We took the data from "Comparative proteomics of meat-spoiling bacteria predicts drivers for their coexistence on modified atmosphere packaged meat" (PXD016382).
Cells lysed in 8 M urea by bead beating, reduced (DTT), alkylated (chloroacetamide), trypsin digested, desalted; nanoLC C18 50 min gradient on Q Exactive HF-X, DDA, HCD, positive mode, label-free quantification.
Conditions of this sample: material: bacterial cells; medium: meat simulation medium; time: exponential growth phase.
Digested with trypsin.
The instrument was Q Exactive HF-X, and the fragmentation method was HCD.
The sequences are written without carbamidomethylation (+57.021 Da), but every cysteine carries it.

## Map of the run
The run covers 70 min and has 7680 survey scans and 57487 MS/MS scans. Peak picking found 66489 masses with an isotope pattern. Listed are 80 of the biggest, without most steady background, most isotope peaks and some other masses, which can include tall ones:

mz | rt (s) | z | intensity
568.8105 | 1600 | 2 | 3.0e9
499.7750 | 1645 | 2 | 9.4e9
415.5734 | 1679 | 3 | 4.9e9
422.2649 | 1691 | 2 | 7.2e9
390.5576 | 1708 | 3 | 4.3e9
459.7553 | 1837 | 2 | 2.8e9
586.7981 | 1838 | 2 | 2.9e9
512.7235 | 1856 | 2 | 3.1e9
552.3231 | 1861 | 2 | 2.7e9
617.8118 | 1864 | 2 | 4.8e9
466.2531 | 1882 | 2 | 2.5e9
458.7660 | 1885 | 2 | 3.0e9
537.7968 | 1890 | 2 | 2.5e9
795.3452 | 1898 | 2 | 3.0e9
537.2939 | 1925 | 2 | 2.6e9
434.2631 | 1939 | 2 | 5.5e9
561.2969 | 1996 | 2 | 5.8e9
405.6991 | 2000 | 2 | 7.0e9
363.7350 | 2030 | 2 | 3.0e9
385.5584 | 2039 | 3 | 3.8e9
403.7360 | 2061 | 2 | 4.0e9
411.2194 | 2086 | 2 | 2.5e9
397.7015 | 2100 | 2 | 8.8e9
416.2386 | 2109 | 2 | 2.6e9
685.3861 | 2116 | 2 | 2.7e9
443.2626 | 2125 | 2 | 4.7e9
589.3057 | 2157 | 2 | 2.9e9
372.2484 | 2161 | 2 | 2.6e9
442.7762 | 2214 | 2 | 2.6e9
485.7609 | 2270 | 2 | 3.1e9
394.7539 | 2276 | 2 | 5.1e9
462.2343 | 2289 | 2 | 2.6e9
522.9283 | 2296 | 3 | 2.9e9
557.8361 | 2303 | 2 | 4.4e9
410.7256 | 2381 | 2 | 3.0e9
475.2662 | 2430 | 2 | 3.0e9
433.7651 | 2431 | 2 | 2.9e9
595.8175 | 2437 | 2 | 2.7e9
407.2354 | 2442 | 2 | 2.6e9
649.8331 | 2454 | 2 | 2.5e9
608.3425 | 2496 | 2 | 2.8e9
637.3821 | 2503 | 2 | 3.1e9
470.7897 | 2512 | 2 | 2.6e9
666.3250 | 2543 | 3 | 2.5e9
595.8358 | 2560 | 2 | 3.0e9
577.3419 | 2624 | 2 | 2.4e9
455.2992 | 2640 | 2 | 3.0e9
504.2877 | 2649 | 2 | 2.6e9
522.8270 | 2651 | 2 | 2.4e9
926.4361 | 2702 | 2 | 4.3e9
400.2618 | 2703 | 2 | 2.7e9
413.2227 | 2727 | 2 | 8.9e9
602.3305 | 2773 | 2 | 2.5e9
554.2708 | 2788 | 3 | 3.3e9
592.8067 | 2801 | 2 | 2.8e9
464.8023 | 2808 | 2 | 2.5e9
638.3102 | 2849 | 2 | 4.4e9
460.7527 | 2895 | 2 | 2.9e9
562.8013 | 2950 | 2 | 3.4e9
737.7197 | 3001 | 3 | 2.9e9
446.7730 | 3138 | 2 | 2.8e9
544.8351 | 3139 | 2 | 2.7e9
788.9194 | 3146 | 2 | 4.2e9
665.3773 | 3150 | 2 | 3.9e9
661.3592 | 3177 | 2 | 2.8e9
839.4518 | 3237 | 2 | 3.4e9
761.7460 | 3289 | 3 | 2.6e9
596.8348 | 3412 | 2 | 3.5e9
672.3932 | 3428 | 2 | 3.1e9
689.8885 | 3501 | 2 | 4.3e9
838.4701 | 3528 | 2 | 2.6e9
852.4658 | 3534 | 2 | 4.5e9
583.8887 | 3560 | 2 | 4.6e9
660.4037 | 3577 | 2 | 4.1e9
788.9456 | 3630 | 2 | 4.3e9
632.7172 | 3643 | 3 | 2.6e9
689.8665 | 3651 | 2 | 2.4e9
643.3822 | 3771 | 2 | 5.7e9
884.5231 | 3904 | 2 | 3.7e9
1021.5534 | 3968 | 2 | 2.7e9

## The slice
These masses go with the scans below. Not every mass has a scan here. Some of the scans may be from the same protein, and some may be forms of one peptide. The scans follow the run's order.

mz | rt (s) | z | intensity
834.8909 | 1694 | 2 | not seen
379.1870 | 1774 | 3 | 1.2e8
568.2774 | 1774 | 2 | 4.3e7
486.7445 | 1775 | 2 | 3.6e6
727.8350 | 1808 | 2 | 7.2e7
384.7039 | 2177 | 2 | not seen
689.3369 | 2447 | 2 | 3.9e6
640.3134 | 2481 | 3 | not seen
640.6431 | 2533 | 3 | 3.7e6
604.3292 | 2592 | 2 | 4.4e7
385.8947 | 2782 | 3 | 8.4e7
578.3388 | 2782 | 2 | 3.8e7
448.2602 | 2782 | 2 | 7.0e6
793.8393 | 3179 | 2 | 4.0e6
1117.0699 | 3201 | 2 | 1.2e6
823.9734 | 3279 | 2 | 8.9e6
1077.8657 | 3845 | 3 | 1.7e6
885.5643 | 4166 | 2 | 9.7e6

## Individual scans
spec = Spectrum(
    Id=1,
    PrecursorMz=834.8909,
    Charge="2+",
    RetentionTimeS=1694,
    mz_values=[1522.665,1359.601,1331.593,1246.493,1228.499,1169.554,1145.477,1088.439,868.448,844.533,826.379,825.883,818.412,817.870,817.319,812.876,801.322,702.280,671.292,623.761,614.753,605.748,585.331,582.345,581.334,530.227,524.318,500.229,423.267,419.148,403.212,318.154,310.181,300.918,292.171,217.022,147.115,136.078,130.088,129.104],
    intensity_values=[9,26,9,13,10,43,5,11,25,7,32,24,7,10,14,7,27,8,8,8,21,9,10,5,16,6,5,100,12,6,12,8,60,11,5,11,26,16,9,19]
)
Annotated peaks: 147.115 [y1]; 310.181 [y2]; 423.267 [y3]; 524.318 [y4]; 581.334 [y5]; 868.448 [y8]; 1169.554 [y11]; 500.229 [b5]; 801.322 [b8]; 1088.439 [b11]; 1145.477 [b12]; 623.761 [b13++]; 1359.601 [b14]; 1522.665 [b15]; 129.104 [y1-H2O]; 130.088 [y1-NH3]; 292.171 [y2-H2O]; 1228.499 [b13-H2O]; 614.753 [b13-H2O++]; 671.292 [b14-H2O++]; 825.883 [parent-H2O++]; 826.379 [parent-NH3++]; 136.078 [immonium Y]
Match: GRGNN(+0.98)GEDGTEGTIYK
Probability: 90%
Source protein: Lipid II isoglutaminyl synthase (glutamine-hydrolyzing) subunit GatD (gatD, A0A2X0RZ09)

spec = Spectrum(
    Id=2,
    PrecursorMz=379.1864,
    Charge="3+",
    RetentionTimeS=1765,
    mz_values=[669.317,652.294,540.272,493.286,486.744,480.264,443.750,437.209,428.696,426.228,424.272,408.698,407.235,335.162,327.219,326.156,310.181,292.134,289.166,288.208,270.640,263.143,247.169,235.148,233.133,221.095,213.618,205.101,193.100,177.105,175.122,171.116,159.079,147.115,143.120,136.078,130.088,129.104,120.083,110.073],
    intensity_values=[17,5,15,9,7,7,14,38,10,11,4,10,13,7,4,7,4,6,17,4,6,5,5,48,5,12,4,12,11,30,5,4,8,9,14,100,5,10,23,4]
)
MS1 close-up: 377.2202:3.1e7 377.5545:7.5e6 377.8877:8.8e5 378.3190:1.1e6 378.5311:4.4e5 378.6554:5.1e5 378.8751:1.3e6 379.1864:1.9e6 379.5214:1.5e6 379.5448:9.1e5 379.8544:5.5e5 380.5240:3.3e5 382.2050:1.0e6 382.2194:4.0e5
Annotated peaks: 175.122 [y1]; 289.166 [y3]; 426.228 [y4]; 213.618 [y4++]; 540.272 [y5]; 270.640 [y5++]; 669.317 [y6]; 335.162 [y6++]; 408.698 [y7++]; 437.209 [y8++]; 486.744 [y9++]; 263.143 [b2]; 652.294 [y6-NH3]; 326.156 [y6-H2O++]; 428.696 [y8-NH3++]; 235.148 [a2]; 177.105 [internal-GF-CO]; 205.101 [internal-GF]; 110.073 [immonium H]; 120.083 [immonium F]; 136.078 [immonium Y]
Match: YVGFENHGGR
Probability: 99%
Source protein: Lipid II isoglutaminyl synthase (glutamine-hydrolyzing) subunit GatD (gatD, A0A2X0RZ09)

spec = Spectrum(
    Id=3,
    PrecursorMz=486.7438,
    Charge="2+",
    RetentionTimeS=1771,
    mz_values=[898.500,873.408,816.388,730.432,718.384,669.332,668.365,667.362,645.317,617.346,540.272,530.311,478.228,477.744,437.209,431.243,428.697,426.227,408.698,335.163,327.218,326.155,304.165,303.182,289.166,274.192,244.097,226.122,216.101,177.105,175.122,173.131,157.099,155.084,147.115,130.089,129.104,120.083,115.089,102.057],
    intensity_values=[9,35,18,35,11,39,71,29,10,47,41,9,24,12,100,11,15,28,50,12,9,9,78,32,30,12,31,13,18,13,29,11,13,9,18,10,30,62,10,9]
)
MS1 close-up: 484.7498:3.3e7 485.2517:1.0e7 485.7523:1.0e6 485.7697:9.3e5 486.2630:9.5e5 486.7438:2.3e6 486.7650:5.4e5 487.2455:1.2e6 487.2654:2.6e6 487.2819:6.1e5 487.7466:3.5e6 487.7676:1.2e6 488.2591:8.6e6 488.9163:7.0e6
Compared with scan 2, the neutral mass is about 163.06 Da lighter. The two peak together, so the shorter may have broken off the longer in the ion source. The peaks in common include scan 2's y1, y3, y4, y5, y6++, y7++ and y8++.
Annotated peaks: 175.122 [y1]; 289.166 [y3]; 426.227 [y4]; 540.272 [y5]; 335.163 [y6++]; 816.388 [y7]; 408.698 [y7++]; 873.408 [y8]; 437.209 [y8++]; 157.099 [b2]; 326.155 [y6-H2O++]; 428.697 [y8-NH3++]; 129.104 [a2]; 478.228 [parent-NH3++]; 216.101 [internal-EN-CO]; 244.097 [internal-EN]; 102.057 [immonium E]; 120.083 [immonium F]
Match: VGFENHGGR
Probability: 99%
Source protein: Lipid II isoglutaminyl synthase (glutamine-hydrolyzing) subunit GatD (gatD, A0A2X0RZ09)

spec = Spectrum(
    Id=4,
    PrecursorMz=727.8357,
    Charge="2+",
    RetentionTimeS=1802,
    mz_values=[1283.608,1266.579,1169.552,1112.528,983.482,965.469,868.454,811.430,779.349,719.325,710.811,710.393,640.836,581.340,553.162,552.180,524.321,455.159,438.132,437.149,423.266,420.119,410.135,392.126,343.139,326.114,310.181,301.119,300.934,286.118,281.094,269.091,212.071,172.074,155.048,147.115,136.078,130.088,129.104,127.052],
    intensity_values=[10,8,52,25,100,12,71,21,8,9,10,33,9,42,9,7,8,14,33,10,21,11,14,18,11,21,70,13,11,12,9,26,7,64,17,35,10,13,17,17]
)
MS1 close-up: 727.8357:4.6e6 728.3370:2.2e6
Compared with scan 1, this peptide measures about 214.11 Da lighter. Shared peaks include that scan's y1, y2, y3, y4, y5, y8 and y11. Shifted by that mass: scan 1's b5 to 286.118 (b3 here).
Annotated peaks: 147.115 [y1]; 310.181 [y2]; 423.266 [y3]; 524.321 [y4]; 581.340 [y5]; 811.430 [y7]; 868.454 [y8]; 983.482 [y9]; 1112.528 [y10]; 1169.552 [y11]; 172.074 [b2]; 286.118 [b3]; 343.139 [b4]; 129.104 [y1-H2O]; 130.088 [y1-NH3]; 965.469 [y9-H2O]; 155.048 [b2-NH3]; 269.091 [b3-NH3]; 326.114 [b4-NH3]; 455.159 [b5-NH3]; 719.325 [parent-NH3++]; 301.119 [internal-NGE]; 136.078 [immonium Y]
Match: GNNGEDGTEGTIYK
Probability: 99%
Source protein: Lipid II isoglutaminyl synthase (glutamine-hydrolyzing) subunit GatD (gatD, A0A2X0RZ09)

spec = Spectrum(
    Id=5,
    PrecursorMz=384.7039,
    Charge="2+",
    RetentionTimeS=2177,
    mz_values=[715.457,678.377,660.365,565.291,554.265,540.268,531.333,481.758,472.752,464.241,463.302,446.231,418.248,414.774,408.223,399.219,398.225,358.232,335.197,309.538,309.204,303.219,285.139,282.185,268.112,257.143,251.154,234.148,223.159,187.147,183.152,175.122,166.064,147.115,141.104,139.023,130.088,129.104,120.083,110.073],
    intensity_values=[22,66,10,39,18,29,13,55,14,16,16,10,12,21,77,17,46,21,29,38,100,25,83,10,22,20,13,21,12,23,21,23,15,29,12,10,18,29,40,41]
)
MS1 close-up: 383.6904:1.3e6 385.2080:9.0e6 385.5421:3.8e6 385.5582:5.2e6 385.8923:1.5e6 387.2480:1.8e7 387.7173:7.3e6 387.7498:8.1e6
Annotated peaks: 175.122 [y1]; 540.268 [y4]
Match: GGLMAYR as its M+1 isotope
Probability: 30%
Lower-ranked matches: anything else (70%)
Source protein: Putative Na+driven efflux transporter (BTBSAS_220033, A0A2X0QUL1), if the peptide is right

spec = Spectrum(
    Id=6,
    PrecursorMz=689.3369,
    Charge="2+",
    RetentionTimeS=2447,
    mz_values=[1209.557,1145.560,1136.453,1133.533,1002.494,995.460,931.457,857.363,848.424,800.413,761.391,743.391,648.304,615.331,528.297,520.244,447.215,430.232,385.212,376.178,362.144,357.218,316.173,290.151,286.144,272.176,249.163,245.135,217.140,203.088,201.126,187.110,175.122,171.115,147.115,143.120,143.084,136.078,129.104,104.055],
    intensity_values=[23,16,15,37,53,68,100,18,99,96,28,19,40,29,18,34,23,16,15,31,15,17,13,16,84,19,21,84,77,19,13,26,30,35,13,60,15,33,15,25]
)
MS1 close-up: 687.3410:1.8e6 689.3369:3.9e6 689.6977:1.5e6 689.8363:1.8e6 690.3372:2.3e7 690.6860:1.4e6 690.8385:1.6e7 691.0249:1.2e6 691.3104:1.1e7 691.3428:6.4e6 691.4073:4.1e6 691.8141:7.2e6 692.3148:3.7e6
Annotated peaks: 175.122 [y1]; 272.176 [y2]; 528.297 [y5]; 615.331 [y6]; 743.391 [y7]; 800.413 [y8]; 931.457 [y9]; 1002.494 [y10]; 1133.533 [y11]; 245.135 [b2]; 376.178 [b3]; 447.215 [b4]; 217.140 [a2]; 203.088 [internal-MA]; 316.173 [internal-LMA]; 104.055 [immonium M]
Match: MLMAMGQSGQAPR
Probability: 99%
Source protein: Amino acid permease (CNY62_09450, A0A1D2KMQ0)
Probably co-isolated: GIDVM(+15.99)SLQTEDR (2+), giving 171.115 [b2]; 286.144 [b3]; 290.151 [y2]; 385.212 [b4]; 520.244 [y4]; 648.304 [y5]; 761.391 [y6]; 848.424 [y7]; 995.460 [y8]; 1209.557 [y10]

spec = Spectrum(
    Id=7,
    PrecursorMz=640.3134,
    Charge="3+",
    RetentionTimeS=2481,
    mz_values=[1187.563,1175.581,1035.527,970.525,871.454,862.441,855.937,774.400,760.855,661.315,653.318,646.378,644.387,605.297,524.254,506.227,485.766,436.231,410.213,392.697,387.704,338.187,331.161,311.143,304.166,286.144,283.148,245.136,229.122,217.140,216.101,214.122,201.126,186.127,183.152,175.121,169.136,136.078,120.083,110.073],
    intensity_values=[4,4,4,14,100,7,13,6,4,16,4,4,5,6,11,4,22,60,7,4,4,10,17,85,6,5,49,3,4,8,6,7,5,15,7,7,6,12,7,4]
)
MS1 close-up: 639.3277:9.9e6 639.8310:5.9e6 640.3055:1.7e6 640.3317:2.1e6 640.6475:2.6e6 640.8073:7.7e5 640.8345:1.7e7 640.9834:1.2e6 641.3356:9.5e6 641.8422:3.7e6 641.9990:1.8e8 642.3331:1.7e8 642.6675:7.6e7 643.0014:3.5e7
Annotated peaks: 175.121 [y1]; 304.166 [y2]; 1187.563 [y10]; 760.855 [y13++]; 229.122 [b2]; 286.144 [b3]; 201.126 [a2]; 110.073 [immonium H]; 136.078 [immonium Y]
Match: IDGISVM(+15.99)PHYTVNGDER
Probability: 90%
Source protein: Lipid II isoglutaminyl synthase (glutamine-hydrolyzing) subunit GatD (gatD, A0A2X0RZ09)
Probably co-isolated: YFVPIHGEYR (2+), giving 311.143 [b2]; 338.187 [y2]; 410.213 [b3]; 524.254 [y4]; 661.315 [y5]; 774.400 [y6]; 871.454 [y7]; 970.525 [y8]

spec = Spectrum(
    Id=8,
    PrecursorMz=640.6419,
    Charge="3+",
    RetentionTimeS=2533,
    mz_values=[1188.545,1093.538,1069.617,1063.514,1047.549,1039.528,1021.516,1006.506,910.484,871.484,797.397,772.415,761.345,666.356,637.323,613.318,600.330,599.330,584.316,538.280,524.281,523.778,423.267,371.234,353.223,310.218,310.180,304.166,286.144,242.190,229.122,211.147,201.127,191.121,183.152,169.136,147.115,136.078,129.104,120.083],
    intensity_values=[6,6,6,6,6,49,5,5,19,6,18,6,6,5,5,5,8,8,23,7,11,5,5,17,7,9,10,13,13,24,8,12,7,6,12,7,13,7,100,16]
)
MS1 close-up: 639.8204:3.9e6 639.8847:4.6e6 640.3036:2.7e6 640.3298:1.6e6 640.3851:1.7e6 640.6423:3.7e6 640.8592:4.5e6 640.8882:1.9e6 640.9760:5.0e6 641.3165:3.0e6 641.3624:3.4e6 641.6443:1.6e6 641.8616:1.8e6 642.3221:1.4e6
Annotated peaks: 304.166 [y2]; 1188.545 [y10]; 761.345 [y13++]; 229.122 [b2]; 286.144 [b3]; 201.127 [a2]; 136.078 [immonium Y]
Match: IDGISVM(+15.99)PHYTVN(+0.98)GDER
Probability: 45%
Lower-ranked matches: anything else (55%)
Source protein: Lipid II isoglutaminyl synthase (glutamine-hydrolyzing) subunit GatD (gatD, A0A2X0RZ09), if the peptide is right

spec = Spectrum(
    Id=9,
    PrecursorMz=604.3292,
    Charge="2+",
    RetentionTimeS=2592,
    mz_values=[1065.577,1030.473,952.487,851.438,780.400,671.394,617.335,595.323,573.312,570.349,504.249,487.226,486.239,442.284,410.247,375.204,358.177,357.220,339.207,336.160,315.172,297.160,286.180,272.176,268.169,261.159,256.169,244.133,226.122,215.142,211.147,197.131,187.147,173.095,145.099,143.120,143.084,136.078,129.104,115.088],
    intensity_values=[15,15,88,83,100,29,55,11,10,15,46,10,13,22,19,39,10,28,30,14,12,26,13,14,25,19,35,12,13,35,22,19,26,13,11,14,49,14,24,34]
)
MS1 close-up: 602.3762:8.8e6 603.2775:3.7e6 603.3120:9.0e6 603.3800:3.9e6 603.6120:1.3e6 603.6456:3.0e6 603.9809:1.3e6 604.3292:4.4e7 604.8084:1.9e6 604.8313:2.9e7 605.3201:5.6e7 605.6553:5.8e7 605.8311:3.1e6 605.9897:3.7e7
Annotated peaks: 261.159 [y2]; 375.204 [y3]; 504.249 [y4]; 617.335 [y5]; 780.400 [y6]; 851.438 [y7]; 952.487 [y8]; 1065.577 [y9]; 143.084 [b2]; 256.169 [b3]; 357.220 [b4]; 129.104 [y1-H2O]; 244.133 [y2-NH3]; 358.177 [y3-NH3]; 486.239 [y4-H2O]; 487.226 [y4-NH3]; 339.207 [b4-H2O]; 410.247 [b5-H2O]; 573.312 [b6-H2O]; 115.088 [a2]; 595.323 [parent-H2O++]; 145.099 [internal-TA-CO]; 173.095 [internal-TA]; 187.147 [internal-LT-CO]; 197.131 [internal-LT-H2O]; 215.142 [internal-LT]; 268.169 [internal-ALT-H2O]; 286.180 [internal-ALT]; 336.160 [internal-TAY]; 136.078 [immonium Y]
Match: AALTAYIENNK
Probability: 99%
Source protein: Lipid II isoglutaminyl synthase (glutamine-hydrolyzing) subunit GatD (gatD, A0A2X0RZ09)

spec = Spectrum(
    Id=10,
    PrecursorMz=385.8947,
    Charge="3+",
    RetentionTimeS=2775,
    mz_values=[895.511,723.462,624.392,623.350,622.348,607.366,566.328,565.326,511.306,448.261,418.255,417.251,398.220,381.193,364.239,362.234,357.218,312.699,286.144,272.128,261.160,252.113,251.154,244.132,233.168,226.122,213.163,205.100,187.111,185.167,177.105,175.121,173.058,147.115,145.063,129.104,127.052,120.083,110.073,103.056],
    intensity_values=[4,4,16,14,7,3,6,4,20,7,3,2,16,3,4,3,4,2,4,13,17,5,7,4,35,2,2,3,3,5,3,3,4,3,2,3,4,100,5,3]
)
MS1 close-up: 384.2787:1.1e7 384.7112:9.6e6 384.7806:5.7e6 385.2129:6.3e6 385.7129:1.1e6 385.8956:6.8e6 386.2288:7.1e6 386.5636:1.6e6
Annotated peaks: 147.115 [y1]; 398.220 [y3]; 511.306 [y4]; 624.392 [y5]; 312.699 [y5++]; 723.462 [y6]; 362.234 [y6++]; 261.160 [b2]; 895.511 [b8]; 448.261 [b8++]; 129.104 [y1-H2O]; 244.132 [y2-NH3]; 381.193 [y3-NH3]; 607.366 [y5-NH3]; 233.168 [a2]; 145.063 [internal-GD-CO]; 173.058 [internal-GD]; 185.167 [internal-VI-CO]; 213.163 [internal-VI]; 251.154 [internal-LH]; 252.113 [internal-HN]; 272.128 [internal-GDV]; 286.144 [internal-IGD]; 364.239 [internal-ILH]; 110.073 [immonium H]; 120.083 [immonium F]
Match: FIGDVILHNK
Probability: 99%
Source protein: Lipid II isoglutaminyl synthase (glutamine-hydrolyzing) subunit GatD (gatD, A0A2X0RZ09)

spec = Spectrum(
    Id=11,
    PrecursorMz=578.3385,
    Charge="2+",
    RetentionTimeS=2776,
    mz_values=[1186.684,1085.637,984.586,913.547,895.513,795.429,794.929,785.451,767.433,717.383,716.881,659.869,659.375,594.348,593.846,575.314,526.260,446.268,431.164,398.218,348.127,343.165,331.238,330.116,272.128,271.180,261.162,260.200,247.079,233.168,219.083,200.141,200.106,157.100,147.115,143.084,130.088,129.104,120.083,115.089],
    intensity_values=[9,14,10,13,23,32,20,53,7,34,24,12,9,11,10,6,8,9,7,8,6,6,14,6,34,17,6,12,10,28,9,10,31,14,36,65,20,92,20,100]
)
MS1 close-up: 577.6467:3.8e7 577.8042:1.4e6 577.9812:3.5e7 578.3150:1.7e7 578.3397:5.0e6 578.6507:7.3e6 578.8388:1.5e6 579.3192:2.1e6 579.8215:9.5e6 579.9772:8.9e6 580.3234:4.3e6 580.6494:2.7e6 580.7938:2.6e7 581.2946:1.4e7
Same neutral mass as scan 10, at another charge and at about the same time. The peaks in common include scan 10's b2, b8, y1 and y3.
Annotated peaks: 147.115 [y1]; 398.218 [y3]; 261.162 [b2]; 895.513 [b8]; 130.088 [y1-NH3]; 233.168 [a2]; 120.083 [immonium F]
Match: FIGDVILHNK
Probability: 90%
Source protein: Lipid II isoglutaminyl synthase (glutamine-hydrolyzing) subunit GatD (gatD, A0A2X0RZ09)

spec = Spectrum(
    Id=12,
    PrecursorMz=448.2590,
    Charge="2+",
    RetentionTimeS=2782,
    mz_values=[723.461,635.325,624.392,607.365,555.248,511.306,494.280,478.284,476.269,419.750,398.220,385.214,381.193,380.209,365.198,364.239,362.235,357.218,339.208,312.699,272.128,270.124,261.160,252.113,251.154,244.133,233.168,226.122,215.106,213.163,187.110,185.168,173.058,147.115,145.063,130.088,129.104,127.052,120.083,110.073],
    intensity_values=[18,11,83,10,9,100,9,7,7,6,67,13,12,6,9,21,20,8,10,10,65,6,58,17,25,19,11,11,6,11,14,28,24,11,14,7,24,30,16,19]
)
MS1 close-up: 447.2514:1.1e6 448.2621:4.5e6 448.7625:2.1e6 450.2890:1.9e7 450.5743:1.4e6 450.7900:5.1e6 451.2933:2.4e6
Against scan 10, this peptide measures about 260.16 Da lighter. The two peak together, so the shorter may have broken off the longer in the ion source. The peaks in common include that scan's y1, y3, y4, y5, y5++, y6 and y6++.
Annotated peaks: 147.115 [y1]; 261.160 [y2]; 398.220 [y3]; 511.306 [y4]; 624.392 [y5]; 312.699 [y5++]; 723.461 [y6]; 362.235 [y6++]; 419.750 [y7++]; 173.058 [b2]; 272.128 [b3]; 385.214 [b4]; 129.104 [y1-H2O]; 130.088 [y1-NH3]; 380.209 [y3-H2O]; 381.193 [y3-NH3]; 494.280 [y4-NH3]; 607.365 [y5-NH3]; 145.063 [a2]; 244.133 [a3]; 357.218 [a4]; 185.168 [internal-VI-CO]; 187.110 [internal-DV-CO]; 213.163 [internal-VI]; 215.106 [internal-DV]; 251.154 [internal-LH]; 252.113 [internal-HN]; 364.239 [internal-ILH]; 365.198 [internal-LHN]; 478.284 [internal-ILHN]; 110.073 [immonium H]
Match: GDVILHNK
Probability: 99%
Source protein: Lipid II isoglutaminyl synthase (glutamine-hydrolyzing) subunit GatD (gatD, A0A2X0RZ09)

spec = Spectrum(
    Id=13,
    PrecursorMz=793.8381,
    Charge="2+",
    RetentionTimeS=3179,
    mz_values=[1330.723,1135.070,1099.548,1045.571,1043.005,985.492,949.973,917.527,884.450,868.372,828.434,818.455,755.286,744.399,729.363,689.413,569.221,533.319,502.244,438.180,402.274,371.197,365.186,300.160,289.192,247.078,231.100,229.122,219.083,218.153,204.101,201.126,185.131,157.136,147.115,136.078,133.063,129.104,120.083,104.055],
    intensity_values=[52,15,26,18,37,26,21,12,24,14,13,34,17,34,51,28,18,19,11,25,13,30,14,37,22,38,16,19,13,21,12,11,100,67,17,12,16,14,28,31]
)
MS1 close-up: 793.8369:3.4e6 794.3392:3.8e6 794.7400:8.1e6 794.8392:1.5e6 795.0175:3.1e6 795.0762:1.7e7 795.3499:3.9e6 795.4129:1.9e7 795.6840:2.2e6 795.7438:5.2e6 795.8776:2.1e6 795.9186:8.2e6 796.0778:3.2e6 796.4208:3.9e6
Annotated peaks: 133.063 [y1]; 204.101 [y2]; 247.078 [b2]; 219.083 [a2]; 104.055 [immonium M]; 136.078 [immonium Y]
Match: MDMSLTMCHLYAN
Probability: 30%
Lower-ranked matches: anything else (70%)
Source protein: Lipid II isoglutaminyl synthase (glutamine-hydrolyzing) subunit GatD (gatD, A0A2X0RZ09), if the peptide is right

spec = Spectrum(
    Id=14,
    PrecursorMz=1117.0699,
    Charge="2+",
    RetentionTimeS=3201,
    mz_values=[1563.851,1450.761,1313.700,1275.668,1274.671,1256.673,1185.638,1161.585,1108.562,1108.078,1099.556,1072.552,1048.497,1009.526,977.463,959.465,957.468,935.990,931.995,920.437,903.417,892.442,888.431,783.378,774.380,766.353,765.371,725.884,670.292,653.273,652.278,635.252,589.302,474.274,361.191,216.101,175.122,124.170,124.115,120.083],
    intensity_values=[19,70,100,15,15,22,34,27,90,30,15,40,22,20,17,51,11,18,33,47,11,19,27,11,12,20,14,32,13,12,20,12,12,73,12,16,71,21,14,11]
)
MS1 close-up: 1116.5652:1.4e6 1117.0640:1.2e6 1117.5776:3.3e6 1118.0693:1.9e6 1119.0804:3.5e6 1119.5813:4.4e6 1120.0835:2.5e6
Annotated peaks: 175.122 [y1]; 361.191 [y3]; 474.274 [y4]; 589.302 [y5]; 774.380 [y7]; 888.431 [y8]; 959.465 [y9]; 1072.552 [y10]; 1185.638 [y11]; 1256.673 [y12]; 1313.700 [y13]; 1450.761 [y14]; 725.884 [y14++]; 1563.851 [y15]; 935.990 [y18++]; 1009.526 [y19++]; 216.101 [b2]; 670.292 [b6]; 783.378 [b7]; 920.437 [b8]; 977.463 [b9]; 1048.497 [b10]; 1161.585 [b11]; 1274.671 [b12]; 652.278 [b6-H2O]; 765.371 [b7-H2O]; 766.353 [b7-NH3]; 903.417 [b8-NH3]; 892.442 [a8]; 1108.562 [parent-NH3++]; 120.083 [immonium F]; 1275.668 [b12 M+1]
Match: NTFGSYLHGALLANNADLADR
Probability: 99%
Source protein: Lipid II isoglutaminyl synthase (glutamine-hydrolyzing) subunit GatD (gatD, A0A2X0RZ09)

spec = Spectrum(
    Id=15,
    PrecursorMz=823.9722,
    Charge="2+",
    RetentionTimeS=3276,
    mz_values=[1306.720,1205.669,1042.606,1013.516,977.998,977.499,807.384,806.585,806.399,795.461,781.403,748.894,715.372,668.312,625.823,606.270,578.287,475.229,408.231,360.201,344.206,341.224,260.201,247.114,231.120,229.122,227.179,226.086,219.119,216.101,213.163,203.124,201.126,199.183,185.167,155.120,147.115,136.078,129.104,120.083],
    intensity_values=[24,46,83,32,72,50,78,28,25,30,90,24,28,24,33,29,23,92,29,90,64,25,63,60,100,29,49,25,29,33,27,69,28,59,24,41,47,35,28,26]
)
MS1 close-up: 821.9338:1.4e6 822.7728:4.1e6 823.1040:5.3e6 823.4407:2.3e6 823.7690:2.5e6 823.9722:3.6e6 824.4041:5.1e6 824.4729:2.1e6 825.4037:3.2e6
Annotated peaks: 147.115 [y1]; 260.201 [y2]; 1042.606 [y10]; 1205.669 [y11]; 1306.720 [y12]; 227.179 [b2]; 341.224 [b3]; 129.104 [y1-H2O]; 199.183 [a2]; 136.078 [immonium Y]
Match: LLNTYGDNGNLLVLK
Probability: 90%
Source protein: Lipid II isoglutaminyl synthase (glutamine-hydrolyzing) subunit GatD (gatD, A0A2X0RZ09)

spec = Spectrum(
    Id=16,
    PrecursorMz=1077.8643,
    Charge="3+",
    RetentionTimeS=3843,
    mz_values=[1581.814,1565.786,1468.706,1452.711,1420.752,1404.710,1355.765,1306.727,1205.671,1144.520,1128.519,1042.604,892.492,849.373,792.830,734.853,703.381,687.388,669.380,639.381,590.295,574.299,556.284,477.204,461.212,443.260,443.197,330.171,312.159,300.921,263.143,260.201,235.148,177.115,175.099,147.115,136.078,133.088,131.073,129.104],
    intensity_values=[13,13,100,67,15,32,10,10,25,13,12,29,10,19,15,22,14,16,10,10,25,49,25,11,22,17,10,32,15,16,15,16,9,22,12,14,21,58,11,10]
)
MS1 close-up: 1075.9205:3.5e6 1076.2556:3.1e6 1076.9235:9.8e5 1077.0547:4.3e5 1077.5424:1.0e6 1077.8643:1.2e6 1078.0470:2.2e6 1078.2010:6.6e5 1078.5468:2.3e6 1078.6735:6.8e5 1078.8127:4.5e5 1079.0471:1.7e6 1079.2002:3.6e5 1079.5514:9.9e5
Annotated peaks: 147.115 [y1]; 260.201 [y2]; 1042.604 [y10]; 1205.671 [y11]; 1306.727 [y12]; 1420.752 [y13]; 792.830 [b13++]; 849.373 [b14++]; 129.104 [y1-H2O]; 136.078 [immonium Y]
Match: MDM(+15.99)SLTMCHLYANLLNTYGDNGNLLVLK as its M+1 isotope
Probability: 40%
Lower-ranked matches: MDMSLTM(+15.99)CHLYANLLNTYGDNGNLLVLK as its M+1 isotope (35%); M(+15.99)DMSLTMCHLYANLLNTYGDNGNLLVLK as its M+1 isotope (10%)
Source protein: Lipid II isoglutaminyl synthase (glutamine-hydrolyzing) subunit GatD (gatD, A0A2X0RZ09)

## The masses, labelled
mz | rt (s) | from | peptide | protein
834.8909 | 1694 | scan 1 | GRGNN(+0.98)GEDGTEGTIYK | gatD
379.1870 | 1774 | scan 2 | YVGFENHGGR | gatD
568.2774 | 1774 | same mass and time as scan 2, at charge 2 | YVGFENHGGR | gatD
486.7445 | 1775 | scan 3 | VGFENHGGR | gatD
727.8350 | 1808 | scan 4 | GNNGEDGTEGTIYK | gatD
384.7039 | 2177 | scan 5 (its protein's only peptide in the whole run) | GGLMAYR as its M+1 isotope (only a guess) | Putative Na+driven efflux transporter (A0A2X0QUL1), if the peptide is right (rests on one peptide)
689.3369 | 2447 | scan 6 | MLMAMGQSGQAPR | Amino acid permease (A0A1D2KMQ0)
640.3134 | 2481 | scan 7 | IDGISVM(+15.99)PHYTVNGDER | gatD
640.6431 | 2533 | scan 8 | IDGISVM(+15.99)PHYTVN(+0.98)GDER (only a guess) | gatD, if the peptide is right
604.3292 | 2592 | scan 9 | AALTAYIENNK | gatD
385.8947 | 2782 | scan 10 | FIGDVILHNK | gatD
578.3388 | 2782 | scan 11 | FIGDVILHNK | gatD
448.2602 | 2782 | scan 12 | GDVILHNK | gatD
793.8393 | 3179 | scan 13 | MDMSLTMCHLYAN (only a guess) | gatD, if the peptide is right
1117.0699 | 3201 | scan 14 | NTFGSYLHGALLANNADLADR | gatD
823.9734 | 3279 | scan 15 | LLNTYGDNGNLLVLK | gatD
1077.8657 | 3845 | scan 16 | MDM(+15.99)SLTMCHLYANLLNTYGDNGNLLVLK as its M+1 isotope (site uncertain) | gatD
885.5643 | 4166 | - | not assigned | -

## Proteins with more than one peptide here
- Scans 1, 2, 3, 4, 7, 9, 10, 11, 12, 14, 15 and 16: 11 peptides of Lipid II isoglutaminyl synthase (glutamine-hydrolyzing) subunit GatD (gatD, A0A2X0RZ09). These scans cover residues 1-28, 79-89, 113-139, 145-154 and 170-206 of its 246 residues. Scans 8 and 13 may belong here too.